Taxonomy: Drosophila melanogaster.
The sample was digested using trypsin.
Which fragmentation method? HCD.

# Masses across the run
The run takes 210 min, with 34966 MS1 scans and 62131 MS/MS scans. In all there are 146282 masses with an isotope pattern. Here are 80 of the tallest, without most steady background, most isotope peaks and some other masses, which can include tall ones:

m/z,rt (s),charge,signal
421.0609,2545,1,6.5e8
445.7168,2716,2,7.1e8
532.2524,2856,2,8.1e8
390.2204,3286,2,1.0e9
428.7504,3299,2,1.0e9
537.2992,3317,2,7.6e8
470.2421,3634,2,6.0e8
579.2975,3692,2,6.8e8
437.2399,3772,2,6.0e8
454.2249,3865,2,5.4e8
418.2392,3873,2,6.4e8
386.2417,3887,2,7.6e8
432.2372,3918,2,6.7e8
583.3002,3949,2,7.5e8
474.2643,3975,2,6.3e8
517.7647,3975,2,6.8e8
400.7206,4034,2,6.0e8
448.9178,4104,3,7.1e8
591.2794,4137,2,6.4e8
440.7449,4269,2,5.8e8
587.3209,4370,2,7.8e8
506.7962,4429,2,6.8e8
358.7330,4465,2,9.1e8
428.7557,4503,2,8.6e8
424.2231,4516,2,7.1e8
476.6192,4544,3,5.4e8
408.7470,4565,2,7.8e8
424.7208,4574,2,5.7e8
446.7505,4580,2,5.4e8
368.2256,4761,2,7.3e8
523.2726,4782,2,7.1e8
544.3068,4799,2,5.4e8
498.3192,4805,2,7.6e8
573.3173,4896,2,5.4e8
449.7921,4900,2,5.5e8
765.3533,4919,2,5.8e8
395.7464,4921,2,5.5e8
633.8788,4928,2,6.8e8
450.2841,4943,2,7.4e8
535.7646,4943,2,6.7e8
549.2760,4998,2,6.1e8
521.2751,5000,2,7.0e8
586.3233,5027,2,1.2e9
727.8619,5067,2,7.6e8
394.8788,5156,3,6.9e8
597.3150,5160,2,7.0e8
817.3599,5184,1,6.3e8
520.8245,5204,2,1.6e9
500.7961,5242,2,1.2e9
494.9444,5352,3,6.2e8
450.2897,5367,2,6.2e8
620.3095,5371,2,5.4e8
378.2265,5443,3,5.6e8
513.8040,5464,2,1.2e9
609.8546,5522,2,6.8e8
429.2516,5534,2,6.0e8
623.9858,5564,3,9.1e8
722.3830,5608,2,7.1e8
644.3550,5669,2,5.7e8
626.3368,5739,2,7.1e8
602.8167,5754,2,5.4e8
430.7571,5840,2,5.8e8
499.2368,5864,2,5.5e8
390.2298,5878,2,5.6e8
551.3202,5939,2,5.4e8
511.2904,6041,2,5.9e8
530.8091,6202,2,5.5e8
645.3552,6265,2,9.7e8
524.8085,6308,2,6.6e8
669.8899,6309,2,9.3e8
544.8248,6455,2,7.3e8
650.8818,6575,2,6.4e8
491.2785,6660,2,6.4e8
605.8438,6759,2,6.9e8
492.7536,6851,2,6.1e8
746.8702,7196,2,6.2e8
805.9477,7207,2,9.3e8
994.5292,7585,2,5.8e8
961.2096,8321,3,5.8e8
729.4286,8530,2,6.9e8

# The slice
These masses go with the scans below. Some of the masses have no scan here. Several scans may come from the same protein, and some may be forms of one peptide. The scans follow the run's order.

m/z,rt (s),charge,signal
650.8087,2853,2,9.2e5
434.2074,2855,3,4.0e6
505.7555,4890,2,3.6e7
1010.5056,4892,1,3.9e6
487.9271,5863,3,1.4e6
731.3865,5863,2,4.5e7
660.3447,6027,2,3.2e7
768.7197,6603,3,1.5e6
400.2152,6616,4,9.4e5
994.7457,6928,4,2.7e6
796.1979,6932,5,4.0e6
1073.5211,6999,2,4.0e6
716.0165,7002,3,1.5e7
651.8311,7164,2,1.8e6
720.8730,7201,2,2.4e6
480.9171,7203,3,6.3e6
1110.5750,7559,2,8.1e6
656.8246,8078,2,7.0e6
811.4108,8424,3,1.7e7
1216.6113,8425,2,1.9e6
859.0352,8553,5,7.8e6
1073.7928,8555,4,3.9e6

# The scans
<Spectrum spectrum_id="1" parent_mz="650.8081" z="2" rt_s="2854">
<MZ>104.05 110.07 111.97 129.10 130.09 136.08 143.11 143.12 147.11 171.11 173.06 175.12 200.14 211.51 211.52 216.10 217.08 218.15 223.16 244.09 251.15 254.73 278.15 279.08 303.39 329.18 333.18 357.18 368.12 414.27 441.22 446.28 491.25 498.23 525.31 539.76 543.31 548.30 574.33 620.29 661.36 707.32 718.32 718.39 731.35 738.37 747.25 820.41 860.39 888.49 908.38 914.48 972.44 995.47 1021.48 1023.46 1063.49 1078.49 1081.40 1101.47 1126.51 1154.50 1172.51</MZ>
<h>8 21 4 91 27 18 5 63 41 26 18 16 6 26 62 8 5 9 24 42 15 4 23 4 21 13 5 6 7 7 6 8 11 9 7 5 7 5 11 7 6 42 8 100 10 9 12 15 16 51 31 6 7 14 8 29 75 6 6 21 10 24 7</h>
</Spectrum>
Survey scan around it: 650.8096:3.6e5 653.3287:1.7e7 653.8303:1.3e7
ID: AKEMRDEYMK (confidence 99%)
From: Probable 2-oxoadipate dehydrogenase complex component E1 homolog (Oadh, Q9VA02)
Interpreted peaks: 104.05: imm(M) | 129.10: y1-H2O | 130.09: y1-NH3 | 136.08: imm(Y) | 147.11: y1 | 200.14: b2 | 278.15: y2 | 329.18: b3 | 357.18: b6-H2O++ | 441.22: y3 | 731.35: b6 | 860.39: b7 | 972.44: y7 | 995.47: a8 | 1023.46: b8 | 1101.47: y8 | 1126.51: a9 | 1154.50: b9

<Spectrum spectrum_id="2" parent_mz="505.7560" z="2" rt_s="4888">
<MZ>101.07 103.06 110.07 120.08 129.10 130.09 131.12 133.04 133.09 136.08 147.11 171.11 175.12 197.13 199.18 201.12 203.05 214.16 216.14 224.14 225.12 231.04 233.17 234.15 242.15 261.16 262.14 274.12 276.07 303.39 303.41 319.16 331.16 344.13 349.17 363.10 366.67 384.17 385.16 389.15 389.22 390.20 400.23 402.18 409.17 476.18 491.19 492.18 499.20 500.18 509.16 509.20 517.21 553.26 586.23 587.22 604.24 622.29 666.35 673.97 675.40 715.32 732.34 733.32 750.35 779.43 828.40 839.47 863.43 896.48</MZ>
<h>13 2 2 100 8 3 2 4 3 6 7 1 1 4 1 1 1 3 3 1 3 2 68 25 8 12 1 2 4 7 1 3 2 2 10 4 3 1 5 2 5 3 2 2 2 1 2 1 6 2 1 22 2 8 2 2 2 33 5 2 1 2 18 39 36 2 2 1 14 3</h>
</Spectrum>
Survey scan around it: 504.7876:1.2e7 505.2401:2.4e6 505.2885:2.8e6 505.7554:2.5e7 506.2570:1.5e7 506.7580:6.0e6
ID: FLQLC(cam)DSK (confidence 99%)
From: Probable 2-oxoadipate dehydrogenase complex component E1 homolog (Oadh, Q9VA02)
Interpreted peaks: 101.07: imm(Q) | 120.08: imm(F) | 129.10: y1-H2O | 130.09: y1-NH3 | 133.04: imm(C(cam)) | 147.11: y1 | 214.16: int(LQ-CO) | 216.14: y2-H2O | 233.17: a2 | 234.15: y2 | 242.15: int(LQ) | 261.16: b2 | 274.12: int(LC(cam)) | 276.07: int(C(cam)D) | 331.16: y3-H2O | 349.17: y3 | 363.10: int(C(cam)DS) | 366.67: y6-H2O++ | 389.15: int(LC(cam)D) | 389.22: b3 | 402.18: int(QLC(cam)) | 476.18: int(LC(cam)DS) | 491.19: y4-H2O | 492.18: y4-NH3 | 509.20: y4 | 517.21: int(QLC(cam)D) | 622.29: y5 | 732.34: y6-H2O | 733.32: y6-NH3 | 750.35: y6 | 863.43: y7

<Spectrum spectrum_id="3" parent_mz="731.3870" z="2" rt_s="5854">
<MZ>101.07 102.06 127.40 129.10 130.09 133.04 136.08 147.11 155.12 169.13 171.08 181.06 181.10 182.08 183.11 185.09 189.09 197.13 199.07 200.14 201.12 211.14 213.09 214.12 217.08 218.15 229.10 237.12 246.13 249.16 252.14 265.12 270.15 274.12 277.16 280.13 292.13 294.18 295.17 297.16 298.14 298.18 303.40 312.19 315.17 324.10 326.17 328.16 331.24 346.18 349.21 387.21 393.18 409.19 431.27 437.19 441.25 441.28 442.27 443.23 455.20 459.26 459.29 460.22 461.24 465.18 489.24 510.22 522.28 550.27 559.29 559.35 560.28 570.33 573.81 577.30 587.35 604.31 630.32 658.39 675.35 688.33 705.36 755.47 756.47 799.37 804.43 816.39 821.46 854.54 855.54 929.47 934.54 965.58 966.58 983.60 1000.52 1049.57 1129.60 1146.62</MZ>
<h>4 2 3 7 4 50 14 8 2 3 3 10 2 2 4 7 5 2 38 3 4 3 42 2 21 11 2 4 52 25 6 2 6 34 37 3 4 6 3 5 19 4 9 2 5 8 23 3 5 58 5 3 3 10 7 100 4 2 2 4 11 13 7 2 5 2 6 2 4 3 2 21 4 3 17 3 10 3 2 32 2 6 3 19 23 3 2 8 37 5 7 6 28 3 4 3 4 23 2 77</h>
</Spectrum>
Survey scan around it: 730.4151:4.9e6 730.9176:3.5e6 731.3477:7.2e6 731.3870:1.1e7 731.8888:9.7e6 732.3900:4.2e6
ID: ESVPDLYAQQLAK (confidence 99%)
From: Probable 2-oxoadipate dehydrogenase complex component E1 homolog (Oadh, Q9VA02)
Interpreted peaks: 101.07: imm(Q) | 102.06: a1 | 129.10: y1-H2O | 130.09: y1-NH3 | 136.08: imm(Y) | 147.11: y1 | 189.09: a2 | 199.07: b2-H2O | 200.14: y2-H2O | 201.12: y2-NH3 | 217.08: b2 | 218.15: y2 | 298.14: b3-H2O | 326.17: int(PDL) | 328.16: int(AQQ) | 331.24: y3 | 441.25: int(AQQL) | 441.28: y4-H2O | 442.27: y4-NH3 | 459.26: y8-NH3++ | 459.29: y4 | 489.24: int(PDLY) | 510.22: b5-H2O | 560.28: int(PDLYA) | 570.33: y5-NH3 | 573.81: y10++ | 587.35: y5 | 658.39: y6 | 688.33: int(PDLYAQ) | 804.43: y7-NH3 | 821.46: y7 | 934.54: y8 | 1049.57: y9 | 1129.60: y10-NH3 | 1146.62: y10

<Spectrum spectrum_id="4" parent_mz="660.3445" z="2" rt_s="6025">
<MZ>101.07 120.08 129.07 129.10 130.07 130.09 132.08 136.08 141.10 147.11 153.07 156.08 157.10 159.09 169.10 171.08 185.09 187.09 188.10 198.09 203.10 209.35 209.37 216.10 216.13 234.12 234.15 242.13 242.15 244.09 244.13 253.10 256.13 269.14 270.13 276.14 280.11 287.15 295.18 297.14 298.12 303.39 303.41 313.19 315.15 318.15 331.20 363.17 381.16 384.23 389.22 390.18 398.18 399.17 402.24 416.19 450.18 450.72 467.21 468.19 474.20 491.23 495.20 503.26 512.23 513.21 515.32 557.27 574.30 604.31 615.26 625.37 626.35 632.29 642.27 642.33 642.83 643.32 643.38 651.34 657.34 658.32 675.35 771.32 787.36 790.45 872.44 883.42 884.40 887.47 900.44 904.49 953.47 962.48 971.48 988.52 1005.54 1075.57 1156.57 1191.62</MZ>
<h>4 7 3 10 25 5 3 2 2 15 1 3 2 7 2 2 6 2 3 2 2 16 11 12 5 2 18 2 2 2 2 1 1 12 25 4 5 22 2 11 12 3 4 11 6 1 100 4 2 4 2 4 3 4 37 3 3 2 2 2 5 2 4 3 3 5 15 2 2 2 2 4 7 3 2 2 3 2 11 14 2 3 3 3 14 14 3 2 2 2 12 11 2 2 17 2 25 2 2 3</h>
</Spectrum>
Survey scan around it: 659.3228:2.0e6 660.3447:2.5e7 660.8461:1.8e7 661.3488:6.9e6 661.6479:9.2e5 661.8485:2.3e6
ID: QWTNFQLAPSK (confidence 99%)
From: Probable 2-oxoadipate dehydrogenase complex component E1 homolog (Oadh, Q9VA02)
Interpreted peaks: 101.07: a1 | 120.08: imm(F) | 129.10: y1-H2O | 130.09: y1-NH3 | 141.10: int(AP-CO) | 147.11: y1 | 157.10: int(PS-CO) | 159.09: imm(W) | 169.10: int(AP) | 185.09: int(PS) | 188.10: int(TN-CO) | 198.09: int(TN-H2O) | 216.10: int(TN) | 216.13: y2-H2O | 234.15: y2 | 242.15: int(QL) | 256.13: int(APS) | 276.14: int(FQ) | 287.15: a2 | 297.14: b2-H2O | 298.12: b2-NH3 | 313.19: y3-H2O | 315.15: b2 | 331.20: y3 | 363.17: int(TNF) | 384.23: y4-H2O | 389.22: int(FQL) | 390.18: int(NFQ) | 398.18: b3-H2O | 399.17: b3-NH3 | 402.24: y4 | 416.19: b3 | 491.23: int(TNFQ) | 503.26: int(NFQL) | 512.23: b4-H2O | 513.21: b4-NH3 | 515.32: y5 | 625.37: y6-H2O | 626.35: y6-NH3 | 643.38: y6 | 651.34: p-H2O++ | 787.36: b6-H2O | 790.45: y7 | 887.47: y8-NH3 | 900.44: b7-H2O | 904.49: y8 | 971.48: b8-H2O | 988.52: y9-NH3 | 1005.54: y9 | 1191.62: y10

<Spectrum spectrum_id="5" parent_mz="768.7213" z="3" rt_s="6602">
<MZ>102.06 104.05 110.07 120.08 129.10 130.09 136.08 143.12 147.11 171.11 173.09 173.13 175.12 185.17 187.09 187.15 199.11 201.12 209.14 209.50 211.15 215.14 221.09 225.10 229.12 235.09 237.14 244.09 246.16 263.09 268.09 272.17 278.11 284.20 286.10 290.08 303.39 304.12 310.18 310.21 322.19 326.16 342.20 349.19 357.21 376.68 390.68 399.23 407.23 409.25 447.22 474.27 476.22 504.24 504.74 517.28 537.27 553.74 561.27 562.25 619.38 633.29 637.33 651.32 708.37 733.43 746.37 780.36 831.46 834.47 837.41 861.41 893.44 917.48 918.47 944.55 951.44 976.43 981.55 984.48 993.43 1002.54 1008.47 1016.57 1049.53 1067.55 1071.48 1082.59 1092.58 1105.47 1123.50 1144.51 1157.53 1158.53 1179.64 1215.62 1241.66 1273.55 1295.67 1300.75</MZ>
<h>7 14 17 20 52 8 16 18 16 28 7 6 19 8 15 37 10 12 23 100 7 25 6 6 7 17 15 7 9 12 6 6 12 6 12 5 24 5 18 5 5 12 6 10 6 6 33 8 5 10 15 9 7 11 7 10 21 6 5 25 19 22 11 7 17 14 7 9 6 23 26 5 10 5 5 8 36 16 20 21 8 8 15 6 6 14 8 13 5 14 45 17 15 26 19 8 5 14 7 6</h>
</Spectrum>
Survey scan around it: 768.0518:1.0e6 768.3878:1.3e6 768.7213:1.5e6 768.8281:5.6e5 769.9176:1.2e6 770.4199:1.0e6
ID: RWGHNELDDPTFTNPLVYK selected as M+2 (confidence 99%)
From: Probable 2-oxoadipate dehydrogenase complex component E1 homolog (Oadh, Q9VA02)
Interpreted peaks: 102.06: imm(E) | 110.07: imm(H) | 120.08: imm(F) | 129.10: y1-H2O | 130.09: y1-NH3 | 136.08: imm(Y) | 147.11: y1 | 310.18: y2 | 310.21: int(PLV) | 326.16: b5++ | 390.68: b6++ | 409.25: y3 | 447.22: b7++ | 504.74: b8++ | 537.27: b4 | 553.74: b9-NH3++ | 561.27: int(PTFTN) | 562.25: b9++ | 619.38: y5 | 651.32: b5 | 733.43: y6 | 780.36: b6 | 834.47: y7 | 893.44: b7 | 981.55: y8 | 1008.47: b8 | 1082.59: y9 | 1123.50: b9 | 1179.64: y10

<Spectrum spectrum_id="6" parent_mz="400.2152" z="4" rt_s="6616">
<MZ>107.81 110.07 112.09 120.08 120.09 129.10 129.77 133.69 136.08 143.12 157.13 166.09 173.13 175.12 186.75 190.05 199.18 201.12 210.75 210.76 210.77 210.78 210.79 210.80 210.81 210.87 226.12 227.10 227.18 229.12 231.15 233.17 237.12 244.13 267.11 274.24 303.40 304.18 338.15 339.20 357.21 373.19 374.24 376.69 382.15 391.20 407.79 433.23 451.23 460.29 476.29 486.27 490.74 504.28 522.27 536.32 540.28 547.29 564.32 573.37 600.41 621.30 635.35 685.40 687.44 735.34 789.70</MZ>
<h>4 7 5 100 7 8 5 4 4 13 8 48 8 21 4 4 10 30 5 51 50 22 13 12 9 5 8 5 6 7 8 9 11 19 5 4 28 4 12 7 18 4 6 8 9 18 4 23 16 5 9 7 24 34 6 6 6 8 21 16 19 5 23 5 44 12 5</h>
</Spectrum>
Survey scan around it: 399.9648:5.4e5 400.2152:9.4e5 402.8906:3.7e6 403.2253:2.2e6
ID: KDIFIDLNC(cam)FRR selected as M+1 (confidence 99%)
From: Probable 2-oxoadipate dehydrogenase complex component E1 homolog (Oadh, Q9VA02)
Interpreted peaks: 112.09: imm(R-NH3) | 120.08: imm(F) | 175.12: y1 | 226.12: b2-H2O | 227.10: b2-NH3 | 244.13: b2 | 339.20: b3-H2O | 357.21: b3 | 376.69: y5++ | 433.23: y6++ | 476.29: a4 | 486.27: b4-H2O | 490.74: y7++ | 504.28: b4 | 547.29: y8++ | 621.30: y4-NH3 | 735.34: y5-NH3

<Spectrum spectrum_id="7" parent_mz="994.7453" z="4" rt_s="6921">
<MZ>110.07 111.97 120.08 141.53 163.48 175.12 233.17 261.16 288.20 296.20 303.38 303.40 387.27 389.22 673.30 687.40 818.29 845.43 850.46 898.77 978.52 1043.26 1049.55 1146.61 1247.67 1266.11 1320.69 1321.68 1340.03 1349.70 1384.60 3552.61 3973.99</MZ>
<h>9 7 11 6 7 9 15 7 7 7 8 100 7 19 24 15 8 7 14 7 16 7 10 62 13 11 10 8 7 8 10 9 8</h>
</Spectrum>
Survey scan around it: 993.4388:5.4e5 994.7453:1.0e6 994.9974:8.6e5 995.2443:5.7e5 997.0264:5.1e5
ID: FLQLC(cam)DSKETSADGDSVNVHIVNPTTPAQYYHVLR selected as M+1 (confidence 80%) or FLQLC(cam)DSKETSADGDSVN(deam)VHIVNPTTPAQYYHVLR (confidence 5%)
A deamidated peptide is hard to tell from a heavier isotope of the unmodified one.
From: Probable 2-oxoadipate dehydrogenase complex component E1 homolog (Oadh, Q9VA02)
Interpreted peaks (first sequence): 110.07: imm(H) | 120.08: imm(F) | 175.12: y1 | 233.17: a2 | 261.16: b2 | 288.20: y2 | 387.27: y3 | 389.22: b3 | 687.40: y5 | 850.46: y6 | 978.52: y7 | 1049.55: y8 | 1146.61: y9 | 1247.67: y10

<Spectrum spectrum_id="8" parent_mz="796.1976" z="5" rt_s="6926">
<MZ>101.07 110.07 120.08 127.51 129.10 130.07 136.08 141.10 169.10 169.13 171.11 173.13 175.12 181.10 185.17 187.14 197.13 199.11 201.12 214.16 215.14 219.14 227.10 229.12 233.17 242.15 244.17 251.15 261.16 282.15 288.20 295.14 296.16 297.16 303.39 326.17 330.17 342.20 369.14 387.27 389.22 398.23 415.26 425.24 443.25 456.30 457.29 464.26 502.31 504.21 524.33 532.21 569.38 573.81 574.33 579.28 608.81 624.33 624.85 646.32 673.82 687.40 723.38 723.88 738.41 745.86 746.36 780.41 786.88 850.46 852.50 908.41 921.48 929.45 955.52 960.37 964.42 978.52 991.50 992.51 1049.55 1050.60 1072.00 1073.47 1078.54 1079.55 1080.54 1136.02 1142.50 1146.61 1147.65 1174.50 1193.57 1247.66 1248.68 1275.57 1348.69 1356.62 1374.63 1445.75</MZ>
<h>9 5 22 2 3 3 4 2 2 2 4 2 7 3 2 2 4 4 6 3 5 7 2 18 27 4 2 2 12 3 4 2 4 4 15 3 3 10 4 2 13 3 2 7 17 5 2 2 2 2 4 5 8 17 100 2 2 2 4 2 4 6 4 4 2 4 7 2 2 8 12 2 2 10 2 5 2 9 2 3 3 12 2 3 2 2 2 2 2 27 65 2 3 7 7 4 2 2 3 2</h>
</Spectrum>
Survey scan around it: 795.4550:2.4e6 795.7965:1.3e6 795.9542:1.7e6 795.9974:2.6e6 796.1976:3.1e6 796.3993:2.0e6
ID: FLQLC(cam)DSKETSADGDSVNVHIVNPTTPAQYYHVLR selected as M+2 (confidence 90%) or FLQLC(cam)DSKETSADGDSVN(deam)VHIVNPTTPAQYYHVLR selected as M+1 (confidence 5%)
A deamidated peptide is hard to tell from a heavier isotope of the unmodified one.
From: Probable 2-oxoadipate dehydrogenase complex component E1 homolog (Oadh, Q9VA02)
Interpreted peaks (first sequence): 101.07: imm(Q) | 110.07: imm(H) | 120.08: imm(F) | 136.08: imm(Y) | 175.12: y1 | 233.17: a2 | 261.16: b2 | 288.20: y2 | 297.16: int(PAQ) | 387.27: y3 | 389.22: b3 | 464.26: int(NVHI) | 502.31: b4 | 524.33: y4 | 573.81: y9++ | 624.33: y10++ | 687.40: y5 | 723.38: y12++ | 723.88: y12++ M+1 | 780.41: y13++ | 850.46: y6 | 978.52: y7 | 1049.55: y8 | 1146.61: y9 | 1247.66: y10 | 1445.75: y12

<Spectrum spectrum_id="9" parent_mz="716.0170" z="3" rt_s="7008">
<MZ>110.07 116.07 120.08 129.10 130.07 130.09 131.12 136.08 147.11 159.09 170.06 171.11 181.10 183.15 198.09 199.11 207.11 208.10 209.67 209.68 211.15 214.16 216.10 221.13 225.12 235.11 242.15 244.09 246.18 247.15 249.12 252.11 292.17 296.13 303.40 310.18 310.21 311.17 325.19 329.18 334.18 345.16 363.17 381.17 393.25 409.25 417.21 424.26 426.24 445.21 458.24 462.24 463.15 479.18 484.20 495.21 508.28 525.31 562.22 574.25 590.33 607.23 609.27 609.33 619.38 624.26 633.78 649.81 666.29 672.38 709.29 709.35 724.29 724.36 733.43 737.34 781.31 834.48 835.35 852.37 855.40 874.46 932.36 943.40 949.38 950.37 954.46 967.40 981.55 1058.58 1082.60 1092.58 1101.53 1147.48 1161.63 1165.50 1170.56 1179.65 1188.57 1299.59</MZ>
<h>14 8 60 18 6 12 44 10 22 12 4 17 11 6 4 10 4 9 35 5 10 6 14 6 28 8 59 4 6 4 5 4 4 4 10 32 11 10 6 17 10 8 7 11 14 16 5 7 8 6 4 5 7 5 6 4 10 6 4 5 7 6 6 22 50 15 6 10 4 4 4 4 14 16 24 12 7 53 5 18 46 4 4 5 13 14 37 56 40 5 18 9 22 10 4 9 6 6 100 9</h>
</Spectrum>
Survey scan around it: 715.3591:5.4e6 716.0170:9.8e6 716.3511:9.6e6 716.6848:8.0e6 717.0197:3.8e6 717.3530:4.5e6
ID: WGHNELDDPTFTNPLVYK (confidence 99%)
From: Probable 2-oxoadipate dehydrogenase complex component E1 homolog (Oadh, Q9VA02)
Interpreted peaks: 110.07: imm(H) | 120.08: imm(F) | 129.10: y1-H2O | 130.09: y1-NH3 | 136.08: imm(Y) | 147.11: y1 | 159.09: imm(W) | 171.11: int(PT-CO) | 181.10: int(PT-H2O) | 183.15: int(PL-CO) | 198.09: int(TN-H2O) | 199.11: int(PT) | 211.15: int(PL) | 216.10: int(TN) | 221.13: int(TF-CO) | 244.09: int(NE) | 249.12: int(TF) | 252.11: int(HN) | 292.17: y2-H2O | 310.18: y2 | 310.21: int(PLV) | 325.19: int(NPL) | 345.16: int(FTN-H2O) | 363.17: int(FTN) | 381.17: b3 | 409.25: y3 | 424.26: int(NPLV) | 426.24: int(TNPL) | 484.20: b8++ | 495.21: b4 | 574.25: b10-H2O++ | 590.33: y10++ | 607.23: b5-NH3 | 619.38: y5 | 624.26: b5 | 709.35: a6 | 733.43: y6 | 737.34: b6 | 834.48: y7 | 835.35: b7-NH3 | 852.37: b7 | 949.38: b8-H2O | 950.37: b8-NH3 | 967.40: b8 | 981.55: y8 | 1082.60: y9 | 1147.48: b10-H2O | 1161.63: y10-H2O | 1165.50: b10 | 1179.65: y10
Looks chimeric with: IQSFVMDTDFVK/2 at m/z 715.36, with 242.15: b2 | 246.18: y2 | 329.18: b3 | 393.25: y3 | 508.28: y4 | 609.33: y5 | 724.36: y6 | 855.40: y7 | 954.46: y8 | 1101.53: y9 | 1188.57: y10

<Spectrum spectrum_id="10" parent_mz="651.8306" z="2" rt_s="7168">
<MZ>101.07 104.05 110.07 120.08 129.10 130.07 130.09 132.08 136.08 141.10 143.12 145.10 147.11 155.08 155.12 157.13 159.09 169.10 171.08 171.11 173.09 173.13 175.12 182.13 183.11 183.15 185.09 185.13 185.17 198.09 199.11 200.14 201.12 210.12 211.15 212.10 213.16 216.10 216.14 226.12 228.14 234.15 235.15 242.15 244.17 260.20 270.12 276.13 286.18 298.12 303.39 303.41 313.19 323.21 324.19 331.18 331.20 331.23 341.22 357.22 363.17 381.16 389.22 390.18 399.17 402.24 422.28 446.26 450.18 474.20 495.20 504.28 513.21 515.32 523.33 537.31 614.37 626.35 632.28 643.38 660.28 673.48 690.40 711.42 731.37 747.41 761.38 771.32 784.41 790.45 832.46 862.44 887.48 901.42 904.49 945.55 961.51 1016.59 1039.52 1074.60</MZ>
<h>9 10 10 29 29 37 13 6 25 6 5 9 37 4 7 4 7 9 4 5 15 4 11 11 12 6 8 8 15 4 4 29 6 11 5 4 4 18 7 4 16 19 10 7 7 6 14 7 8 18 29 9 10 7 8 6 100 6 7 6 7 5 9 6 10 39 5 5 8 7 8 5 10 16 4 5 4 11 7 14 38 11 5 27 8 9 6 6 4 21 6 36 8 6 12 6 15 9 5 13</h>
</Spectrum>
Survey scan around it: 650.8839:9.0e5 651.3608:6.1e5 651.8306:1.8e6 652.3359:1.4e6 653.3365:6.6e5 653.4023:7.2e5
Relative to scan 4, the neutral mass is about 17.03 Da lighter. The peaks in common include that scan's y1, y2, y3, y4, y5, y6, y7 and y8. Shifted by that mass: scan 4's b2 to 298.12, b3 to 399.17.
ID: (pyro)-QWTNFQLAPSK (confidence 99%)
From: Probable 2-oxoadipate dehydrogenase complex component E1 homolog (Oadh, Q9VA02)
Interpreted peaks: 101.07: imm(Q) | 120.08: imm(F) | 129.10: y1-H2O | 130.09: y1-NH3 | 147.11: y1 | 159.09: imm(W) | 216.14: y2-H2O | 234.15: y2 | 270.12: a2 | 298.12: b2 | 313.19: y3-H2O | 331.20: y3 | 363.17: int(TNF) | 381.16: b3-H2O | 389.22: int(FQL) | 390.18: int(NFQ) | 399.17: b3 | 402.24: y4 | 495.20: b4-H2O | 513.21: b4 | 515.32: y5 | 626.35: y6-NH3 | 632.28: a5 | 643.38: y6 | 660.28: b5 | 771.32: b6-NH3 | 790.45: y7 | 901.42: b7 | 904.49: y8
Looks chimeric with: GPGVLVC(cam)SIDNMPTQLPR/3 at m/z 652.00, with 155.08: b2 | 175.12: y1 | 212.10: b3 | 523.33: b6 | 614.37: y5 | 711.42: y6

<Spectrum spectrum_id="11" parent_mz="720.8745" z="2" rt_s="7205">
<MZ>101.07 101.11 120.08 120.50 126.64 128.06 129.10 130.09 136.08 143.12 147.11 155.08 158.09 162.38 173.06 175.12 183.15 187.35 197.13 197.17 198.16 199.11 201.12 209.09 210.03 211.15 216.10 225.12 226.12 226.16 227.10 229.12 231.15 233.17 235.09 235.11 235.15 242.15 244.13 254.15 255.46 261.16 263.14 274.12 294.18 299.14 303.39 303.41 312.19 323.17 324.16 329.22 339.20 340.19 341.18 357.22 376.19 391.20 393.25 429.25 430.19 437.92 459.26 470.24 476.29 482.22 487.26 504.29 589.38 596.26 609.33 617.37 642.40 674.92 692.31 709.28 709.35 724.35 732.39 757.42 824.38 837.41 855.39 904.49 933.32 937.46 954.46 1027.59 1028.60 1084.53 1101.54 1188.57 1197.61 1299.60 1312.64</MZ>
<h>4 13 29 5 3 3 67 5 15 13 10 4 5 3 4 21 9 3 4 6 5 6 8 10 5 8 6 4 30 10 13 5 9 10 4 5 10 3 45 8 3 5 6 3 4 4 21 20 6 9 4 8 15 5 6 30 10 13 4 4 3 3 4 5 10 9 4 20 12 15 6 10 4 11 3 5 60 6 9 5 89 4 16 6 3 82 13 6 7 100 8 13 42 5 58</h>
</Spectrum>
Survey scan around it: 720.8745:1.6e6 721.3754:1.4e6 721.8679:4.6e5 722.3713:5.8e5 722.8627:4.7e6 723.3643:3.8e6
ID: KDIFIDLNC(cam)FR (confidence 99%)
From: Probable 2-oxoadipate dehydrogenase complex component E1 homolog (Oadh, Q9VA02)
Interpreted peaks: 101.11: a1 | 120.08: imm(F) | 158.09: y1-NH3 | 175.12: y1 | 201.12: int(DI-CO) | 226.12: b2-H2O | 227.10: b2-NH3 | 229.12: int(DI) | 233.17: int(IF-CO) | 244.13: b2 | 261.16: int(IF) | 329.22: a3 | 339.20: b3-H2O | 340.19: b3-NH3 | 357.22: b3 | 376.19: int(DIF) | 476.29: a4 | 482.22: y3 | 487.26: b4-NH3 | 504.29: b4 | 589.38: a5 | 596.26: y4 | 617.37: b5 | 709.35: y5 | 732.39: b6 | 824.38: y6 | 937.46: y7 | 1084.53: y8 | 1101.54: b9-H2O | 1197.61: y9 | 1312.64: y10

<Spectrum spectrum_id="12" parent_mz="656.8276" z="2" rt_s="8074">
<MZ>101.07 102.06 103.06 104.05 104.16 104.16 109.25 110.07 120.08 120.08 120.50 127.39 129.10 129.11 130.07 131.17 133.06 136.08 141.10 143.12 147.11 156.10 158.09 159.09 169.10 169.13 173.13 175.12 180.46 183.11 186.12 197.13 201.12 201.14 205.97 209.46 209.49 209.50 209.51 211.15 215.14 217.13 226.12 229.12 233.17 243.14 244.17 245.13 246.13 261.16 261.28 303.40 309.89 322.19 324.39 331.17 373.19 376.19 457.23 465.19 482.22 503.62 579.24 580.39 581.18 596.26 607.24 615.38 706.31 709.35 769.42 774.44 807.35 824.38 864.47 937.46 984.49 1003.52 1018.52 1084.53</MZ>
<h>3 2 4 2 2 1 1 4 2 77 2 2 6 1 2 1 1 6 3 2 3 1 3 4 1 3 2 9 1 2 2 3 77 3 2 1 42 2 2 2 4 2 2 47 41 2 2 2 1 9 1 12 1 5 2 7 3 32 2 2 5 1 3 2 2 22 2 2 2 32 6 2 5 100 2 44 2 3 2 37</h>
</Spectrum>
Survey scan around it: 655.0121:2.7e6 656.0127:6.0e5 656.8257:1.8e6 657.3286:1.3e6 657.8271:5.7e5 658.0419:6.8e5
Against scan 11, this peptide measures about 128.09 Da lighter. Shared peaks include that scan's y1, y3, y4, y5, y6, y7 and y8. Moved by the same mass: scan 11's b3 to 229.12 (b2 here), b4 to 376.19 (b3 here).
ID: DIFIDLNC(cam)FR (confidence 99%)
From: Probable 2-oxoadipate dehydrogenase complex component E1 homolog (Oadh, Q9VA02)
Interpreted peaks: 120.08: imm(F) | 129.11: imm(R) | 158.09: y1-NH3 | 175.12: y1 | 201.12: a2 | 229.12: b2 | 233.17: int(IF-CO) | 261.16: int(IF) | 322.19: y2 | 376.19: b3 | 465.19: y3-NH3 | 482.22: y3 | 579.24: y4-NH3 | 596.26: y4 | 709.35: y5 | 807.35: y6-NH3 | 824.38: y6 | 937.46: y7 | 1084.53: y8

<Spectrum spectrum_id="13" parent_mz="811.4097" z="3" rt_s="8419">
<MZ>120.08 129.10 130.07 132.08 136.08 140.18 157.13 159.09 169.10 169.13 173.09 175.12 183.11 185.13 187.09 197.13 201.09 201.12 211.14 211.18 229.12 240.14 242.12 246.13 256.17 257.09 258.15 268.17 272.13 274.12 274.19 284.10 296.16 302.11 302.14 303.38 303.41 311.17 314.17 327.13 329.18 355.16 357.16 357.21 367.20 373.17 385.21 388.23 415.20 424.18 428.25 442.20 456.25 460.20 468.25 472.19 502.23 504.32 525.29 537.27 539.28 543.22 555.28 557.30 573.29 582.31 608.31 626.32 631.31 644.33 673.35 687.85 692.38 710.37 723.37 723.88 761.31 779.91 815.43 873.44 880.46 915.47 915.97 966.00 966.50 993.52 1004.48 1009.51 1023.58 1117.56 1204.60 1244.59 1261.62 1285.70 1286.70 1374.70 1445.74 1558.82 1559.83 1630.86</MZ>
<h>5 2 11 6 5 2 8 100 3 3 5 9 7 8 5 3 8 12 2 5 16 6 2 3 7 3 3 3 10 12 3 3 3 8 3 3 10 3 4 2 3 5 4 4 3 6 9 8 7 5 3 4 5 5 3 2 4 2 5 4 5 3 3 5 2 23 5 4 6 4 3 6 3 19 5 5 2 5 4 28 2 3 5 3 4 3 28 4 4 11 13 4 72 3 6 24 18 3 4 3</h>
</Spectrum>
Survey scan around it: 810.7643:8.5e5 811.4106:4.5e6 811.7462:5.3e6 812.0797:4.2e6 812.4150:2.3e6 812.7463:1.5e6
ID: IDWSTAEALAIGSLMYQGHNVR (confidence 99%)
From: Probable 2-oxoadipate dehydrogenase complex component E1 homolog (Oadh, Q9VA02)
Interpreted peaks: 136.08: imm(Y) | 157.13: int(AL-CO) | 159.09: imm(W) | 173.09: int(TA) | 175.12: y1 | 185.13: int(AL) | 201.09: int(AE) | 201.12: a2 | 229.12: b2 | 240.14: int(IGS-H2O) | 246.13: int(WS-CO) | 256.17: int(ALA) | 258.15: int(IGS) | 272.13: int(AEA) | 274.12: int(WS) | 274.19: y2 | 296.16: int(EAL-H2O) | 302.11: int(DW) | 302.14: int(TAE) | 314.17: int(EAL) | 329.18: int(AIGS) | 373.17: int(TAEA) | 385.21: int(AEAL) | 388.23: y3 | 415.20: b3 | 502.23: b4 | 525.29: y4 | 582.31: y5 | 631.31: y11++ | 687.85: y12++ | 710.37: y6 | 723.37: y13++ | 723.88: y13++ M+1 | 779.91: y14++ | 815.43: y15++ | 873.44: y7 | 915.47: y17++ | 915.97: y17++ M+1 | 966.00: y18++ | 966.50: y18++ M+1 | 1004.48: y8 | 1009.51: y19++ | 1117.56: y9 | 1204.60: y10 | 1244.59: y11-NH3 | 1261.62: y11 | 1374.70: y12 | 1445.74: y13 | 1558.82: y14 | 1559.83: y14 M+1

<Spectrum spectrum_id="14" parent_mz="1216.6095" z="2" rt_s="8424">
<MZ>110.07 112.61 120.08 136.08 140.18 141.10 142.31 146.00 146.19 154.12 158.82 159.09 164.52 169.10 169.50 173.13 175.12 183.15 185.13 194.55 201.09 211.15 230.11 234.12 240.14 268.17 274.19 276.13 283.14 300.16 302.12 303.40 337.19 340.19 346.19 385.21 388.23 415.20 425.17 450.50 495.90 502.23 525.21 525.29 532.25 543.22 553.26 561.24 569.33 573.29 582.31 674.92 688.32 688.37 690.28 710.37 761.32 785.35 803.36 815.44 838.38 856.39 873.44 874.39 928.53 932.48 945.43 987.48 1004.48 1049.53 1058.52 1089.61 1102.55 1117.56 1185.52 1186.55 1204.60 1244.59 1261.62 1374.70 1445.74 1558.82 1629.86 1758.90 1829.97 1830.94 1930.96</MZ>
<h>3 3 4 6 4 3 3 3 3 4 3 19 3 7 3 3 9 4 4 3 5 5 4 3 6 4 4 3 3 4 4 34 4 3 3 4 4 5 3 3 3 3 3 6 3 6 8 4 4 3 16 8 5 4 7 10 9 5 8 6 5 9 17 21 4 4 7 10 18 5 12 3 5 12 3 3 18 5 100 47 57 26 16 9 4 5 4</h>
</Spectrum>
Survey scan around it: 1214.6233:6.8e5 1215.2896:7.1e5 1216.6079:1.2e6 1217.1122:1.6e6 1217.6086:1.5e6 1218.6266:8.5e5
The same neutral mass as scan 13, in a different charge state and at about the same time. Recurring here: that scan's y8, y9, y10, y11, y12, y13, y14 and y15++.
ID: IDWSTAEALAIGSLMYQGHNVR (confidence 99%)
From: Probable 2-oxoadipate dehydrogenase complex component E1 homolog (Oadh, Q9VA02)
Interpreted peaks: 110.07: imm(H) | 136.08: imm(Y) | 159.09: imm(W) | 175.12: y1 | 185.13: int(AL) | 201.09: int(AE) | 274.19: y2 | 302.12: int(DW) | 385.21: int(AEAL) | 388.23: y3 | 415.20: b3 | 502.23: b4 | 525.29: y4 | 582.31: y5 | 710.37: y6 | 785.35: b7-H2O | 803.36: b7 | 815.44: y15++ | 856.39: b8-H2O | 873.44: y7 | 874.39: b8 | 987.48: b9 | 1004.48: y8 | 1058.52: b10 | 1102.55: y20++ | 1117.56: y9 | 1204.60: y10 | 1244.59: y11-NH3 | 1261.62: y11 | 1374.70: y12 | 1445.74: y13 | 1558.82: y14 | 1629.86: y15 | 1758.90: y16

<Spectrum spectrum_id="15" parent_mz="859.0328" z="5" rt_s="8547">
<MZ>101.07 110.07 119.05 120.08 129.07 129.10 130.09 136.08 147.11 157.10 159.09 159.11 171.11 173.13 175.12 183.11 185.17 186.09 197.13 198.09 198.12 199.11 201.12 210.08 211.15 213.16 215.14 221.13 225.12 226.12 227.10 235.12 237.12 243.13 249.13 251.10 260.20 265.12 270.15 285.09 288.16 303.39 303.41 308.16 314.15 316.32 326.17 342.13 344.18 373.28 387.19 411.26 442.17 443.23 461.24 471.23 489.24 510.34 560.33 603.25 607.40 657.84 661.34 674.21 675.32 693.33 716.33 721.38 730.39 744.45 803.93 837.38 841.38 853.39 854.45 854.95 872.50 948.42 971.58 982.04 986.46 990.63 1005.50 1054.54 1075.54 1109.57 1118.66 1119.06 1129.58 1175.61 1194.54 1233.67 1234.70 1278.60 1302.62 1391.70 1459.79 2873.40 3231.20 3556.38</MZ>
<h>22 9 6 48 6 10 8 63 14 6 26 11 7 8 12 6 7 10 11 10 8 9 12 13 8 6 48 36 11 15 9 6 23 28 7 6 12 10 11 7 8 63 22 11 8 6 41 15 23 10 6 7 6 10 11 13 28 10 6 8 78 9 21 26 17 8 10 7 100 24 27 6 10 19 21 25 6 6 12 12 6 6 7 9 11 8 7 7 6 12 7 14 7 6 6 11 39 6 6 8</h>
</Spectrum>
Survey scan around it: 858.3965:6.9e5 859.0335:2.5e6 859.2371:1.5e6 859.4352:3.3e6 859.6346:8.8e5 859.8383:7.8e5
ID: ELTYWDTGLDYSLLHYIGQQSVTFPEDFNIHPHLLK selected as M+1 (confidence 80%)
From: Probable 2-oxoadipate dehydrogenase complex component E1 homolog (Oadh, Q9VA02), if the peptide is right
Interpreted peaks: 101.07: imm(Q) | 110.07: imm(H) | 120.08: imm(F) | 129.10: y1-H2O | 130.09: y1-NH3 | 136.08: imm(Y) | 147.11: y1 | 159.09: imm(W) | 171.11: int(GL) | 173.13: int(SL-CO) | 183.11: int(SL-H2O) | 186.09: int(GQ) | 199.11: int(PE-CO) | 201.12: int(SL) | 215.14: a2 | 221.13: int(TF-CO) | 225.12: b2-H2O | 227.10: int(PE) | 235.12: int(HP) | 237.12: int(TY-CO) | 243.13: b2 | 249.13: int(TF) | 251.10: int(YS) | 260.20: y2 | 265.12: int(TY) | 270.15: int(SVT-H2O) | 288.16: int(SVT) | 314.15: int(GQQ) | 326.17: b3-H2O | 342.13: int(PED) | 344.18: b3 | 373.28: y3 | 387.19: int(DTGL) | 489.24: b4-H2O | 510.34: y4 | 603.25: int(PEDFN) | 607.40: y5 | 675.32: b5-H2O | 693.33: b5 | 716.33: int(PEDFNI) | 721.38: y12-H2O++ | 730.39: y12++ | 744.45: y6 | 803.93: y13++ | 854.45: y14++ | 854.95: y14++ M+1 | 971.58: y8 | 1118.66: y9 | 1194.54: b10 | 1233.67: y10 | 1459.79: y12

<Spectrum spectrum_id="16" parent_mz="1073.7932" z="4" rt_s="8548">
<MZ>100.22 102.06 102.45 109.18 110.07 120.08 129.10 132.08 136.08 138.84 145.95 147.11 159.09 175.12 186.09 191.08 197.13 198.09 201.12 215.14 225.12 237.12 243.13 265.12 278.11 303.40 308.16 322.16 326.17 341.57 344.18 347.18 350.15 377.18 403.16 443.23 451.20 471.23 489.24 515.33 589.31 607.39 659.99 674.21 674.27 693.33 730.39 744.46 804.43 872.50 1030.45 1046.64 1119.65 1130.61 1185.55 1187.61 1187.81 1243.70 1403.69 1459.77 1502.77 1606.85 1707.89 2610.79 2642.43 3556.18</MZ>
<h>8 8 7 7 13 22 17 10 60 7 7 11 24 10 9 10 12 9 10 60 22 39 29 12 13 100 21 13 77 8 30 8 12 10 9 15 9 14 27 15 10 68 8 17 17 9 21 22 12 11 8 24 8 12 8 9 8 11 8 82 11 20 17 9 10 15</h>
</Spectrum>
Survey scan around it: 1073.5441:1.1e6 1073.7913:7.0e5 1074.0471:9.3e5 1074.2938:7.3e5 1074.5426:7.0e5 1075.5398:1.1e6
ID: ELTYWDTGLDYSLLHYIGQQSVTFPEDFNIHPHLLK selected as M+2 (confidence 90%)
From: Probable 2-oxoadipate dehydrogenase complex component E1 homolog (Oadh, Q9VA02)
Interpreted peaks: 102.06: a1 | 110.07: imm(H) | 120.08: imm(F) | 129.10: y1-H2O | 136.08: imm(Y) | 147.11: y1 | 159.09: imm(W) | 186.09: int(GQ) | 201.12: int(SL) | 215.14: a2 | 225.12: b2-H2O | 237.12: int(TY-CO) | 243.13: b2 | 265.12: int(TY) | 322.16: int(YW-CO) | 326.17: b3-H2O | 344.18: b3 | 350.15: int(YW) | 403.16: int(WDT) | 451.20: int(TYW) | 489.24: b4-H2O | 607.39: y5 | 693.33: b5 | 730.39: y12++ | 744.46: y6 | 1459.77: y12 | 1606.85: y13 | 1707.89: y14

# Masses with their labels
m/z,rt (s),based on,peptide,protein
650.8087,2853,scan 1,AKEMRDEYMK,Oadh
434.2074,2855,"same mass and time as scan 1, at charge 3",AKEMRDEYMK,Oadh
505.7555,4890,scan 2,FLQLC(cam)DSK,Oadh
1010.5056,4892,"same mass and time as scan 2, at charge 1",FLQLC(cam)DSK,Oadh
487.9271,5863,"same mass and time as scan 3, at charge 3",ESVPDLYAQQLAK,Oadh
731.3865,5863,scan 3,ESVPDLYAQQLAK,Oadh
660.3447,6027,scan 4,QWTNFQLAPSK,Oadh
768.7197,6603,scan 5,RWGHNELDDPTFTNPLVYK selected as M+2,Oadh
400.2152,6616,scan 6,KDIFIDLNC(cam)FRR selected as M+1,Oadh
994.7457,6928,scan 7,FLQLC(cam)DSKETSADGDSVNVHIVNPTTPAQYYHVLR selected as M+1 (uncertain),Oadh
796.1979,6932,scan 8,FLQLC(cam)DSKETSADGDSVNVHIVNPTTPAQYYHVLR selected as M+2,Oadh
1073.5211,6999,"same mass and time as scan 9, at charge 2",WGHNELDDPTFTNPLVYK,Oadh
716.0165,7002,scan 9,WGHNELDDPTFTNPLVYK,Oadh
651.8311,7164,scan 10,(pyro)-QWTNFQLAPSK,Oadh
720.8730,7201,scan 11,KDIFIDLNC(cam)FR,Oadh
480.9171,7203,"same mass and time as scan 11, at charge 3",KDIFIDLNC(cam)FR,Oadh
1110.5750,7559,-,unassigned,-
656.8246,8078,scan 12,DIFIDLNC(cam)FR,Oadh
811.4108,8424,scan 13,IDWSTAEALAIGSLMYQGHNVR,Oadh
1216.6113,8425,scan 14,IDWSTAEALAIGSLMYQGHNVR,Oadh
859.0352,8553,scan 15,ELTYWDTGLDYSLLHYIGQQSVTFPEDFNIHPHLLK selected as M+1 (uncertain),"Oadh, if the peptide is right"
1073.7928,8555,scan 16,ELTYWDTGLDYSLLHYIGQQSVTFPEDFNIHPHLLK selected as M+2,Oadh

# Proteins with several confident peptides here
- Scans 1, 2, 3, 4, 5, 6, 7, 8, 9, 10, 11, 12, 13, 14 and 16: 12 peptides of Probable 2-oxoadipate dehydrogenase complex component E1 homolog (Oadh, Q9VA02). These scans cover residues 421-450, 456-468, 477-486, 508-554, 570-591 and 717-751 of its 919 residues. Scan 15 may belong here too.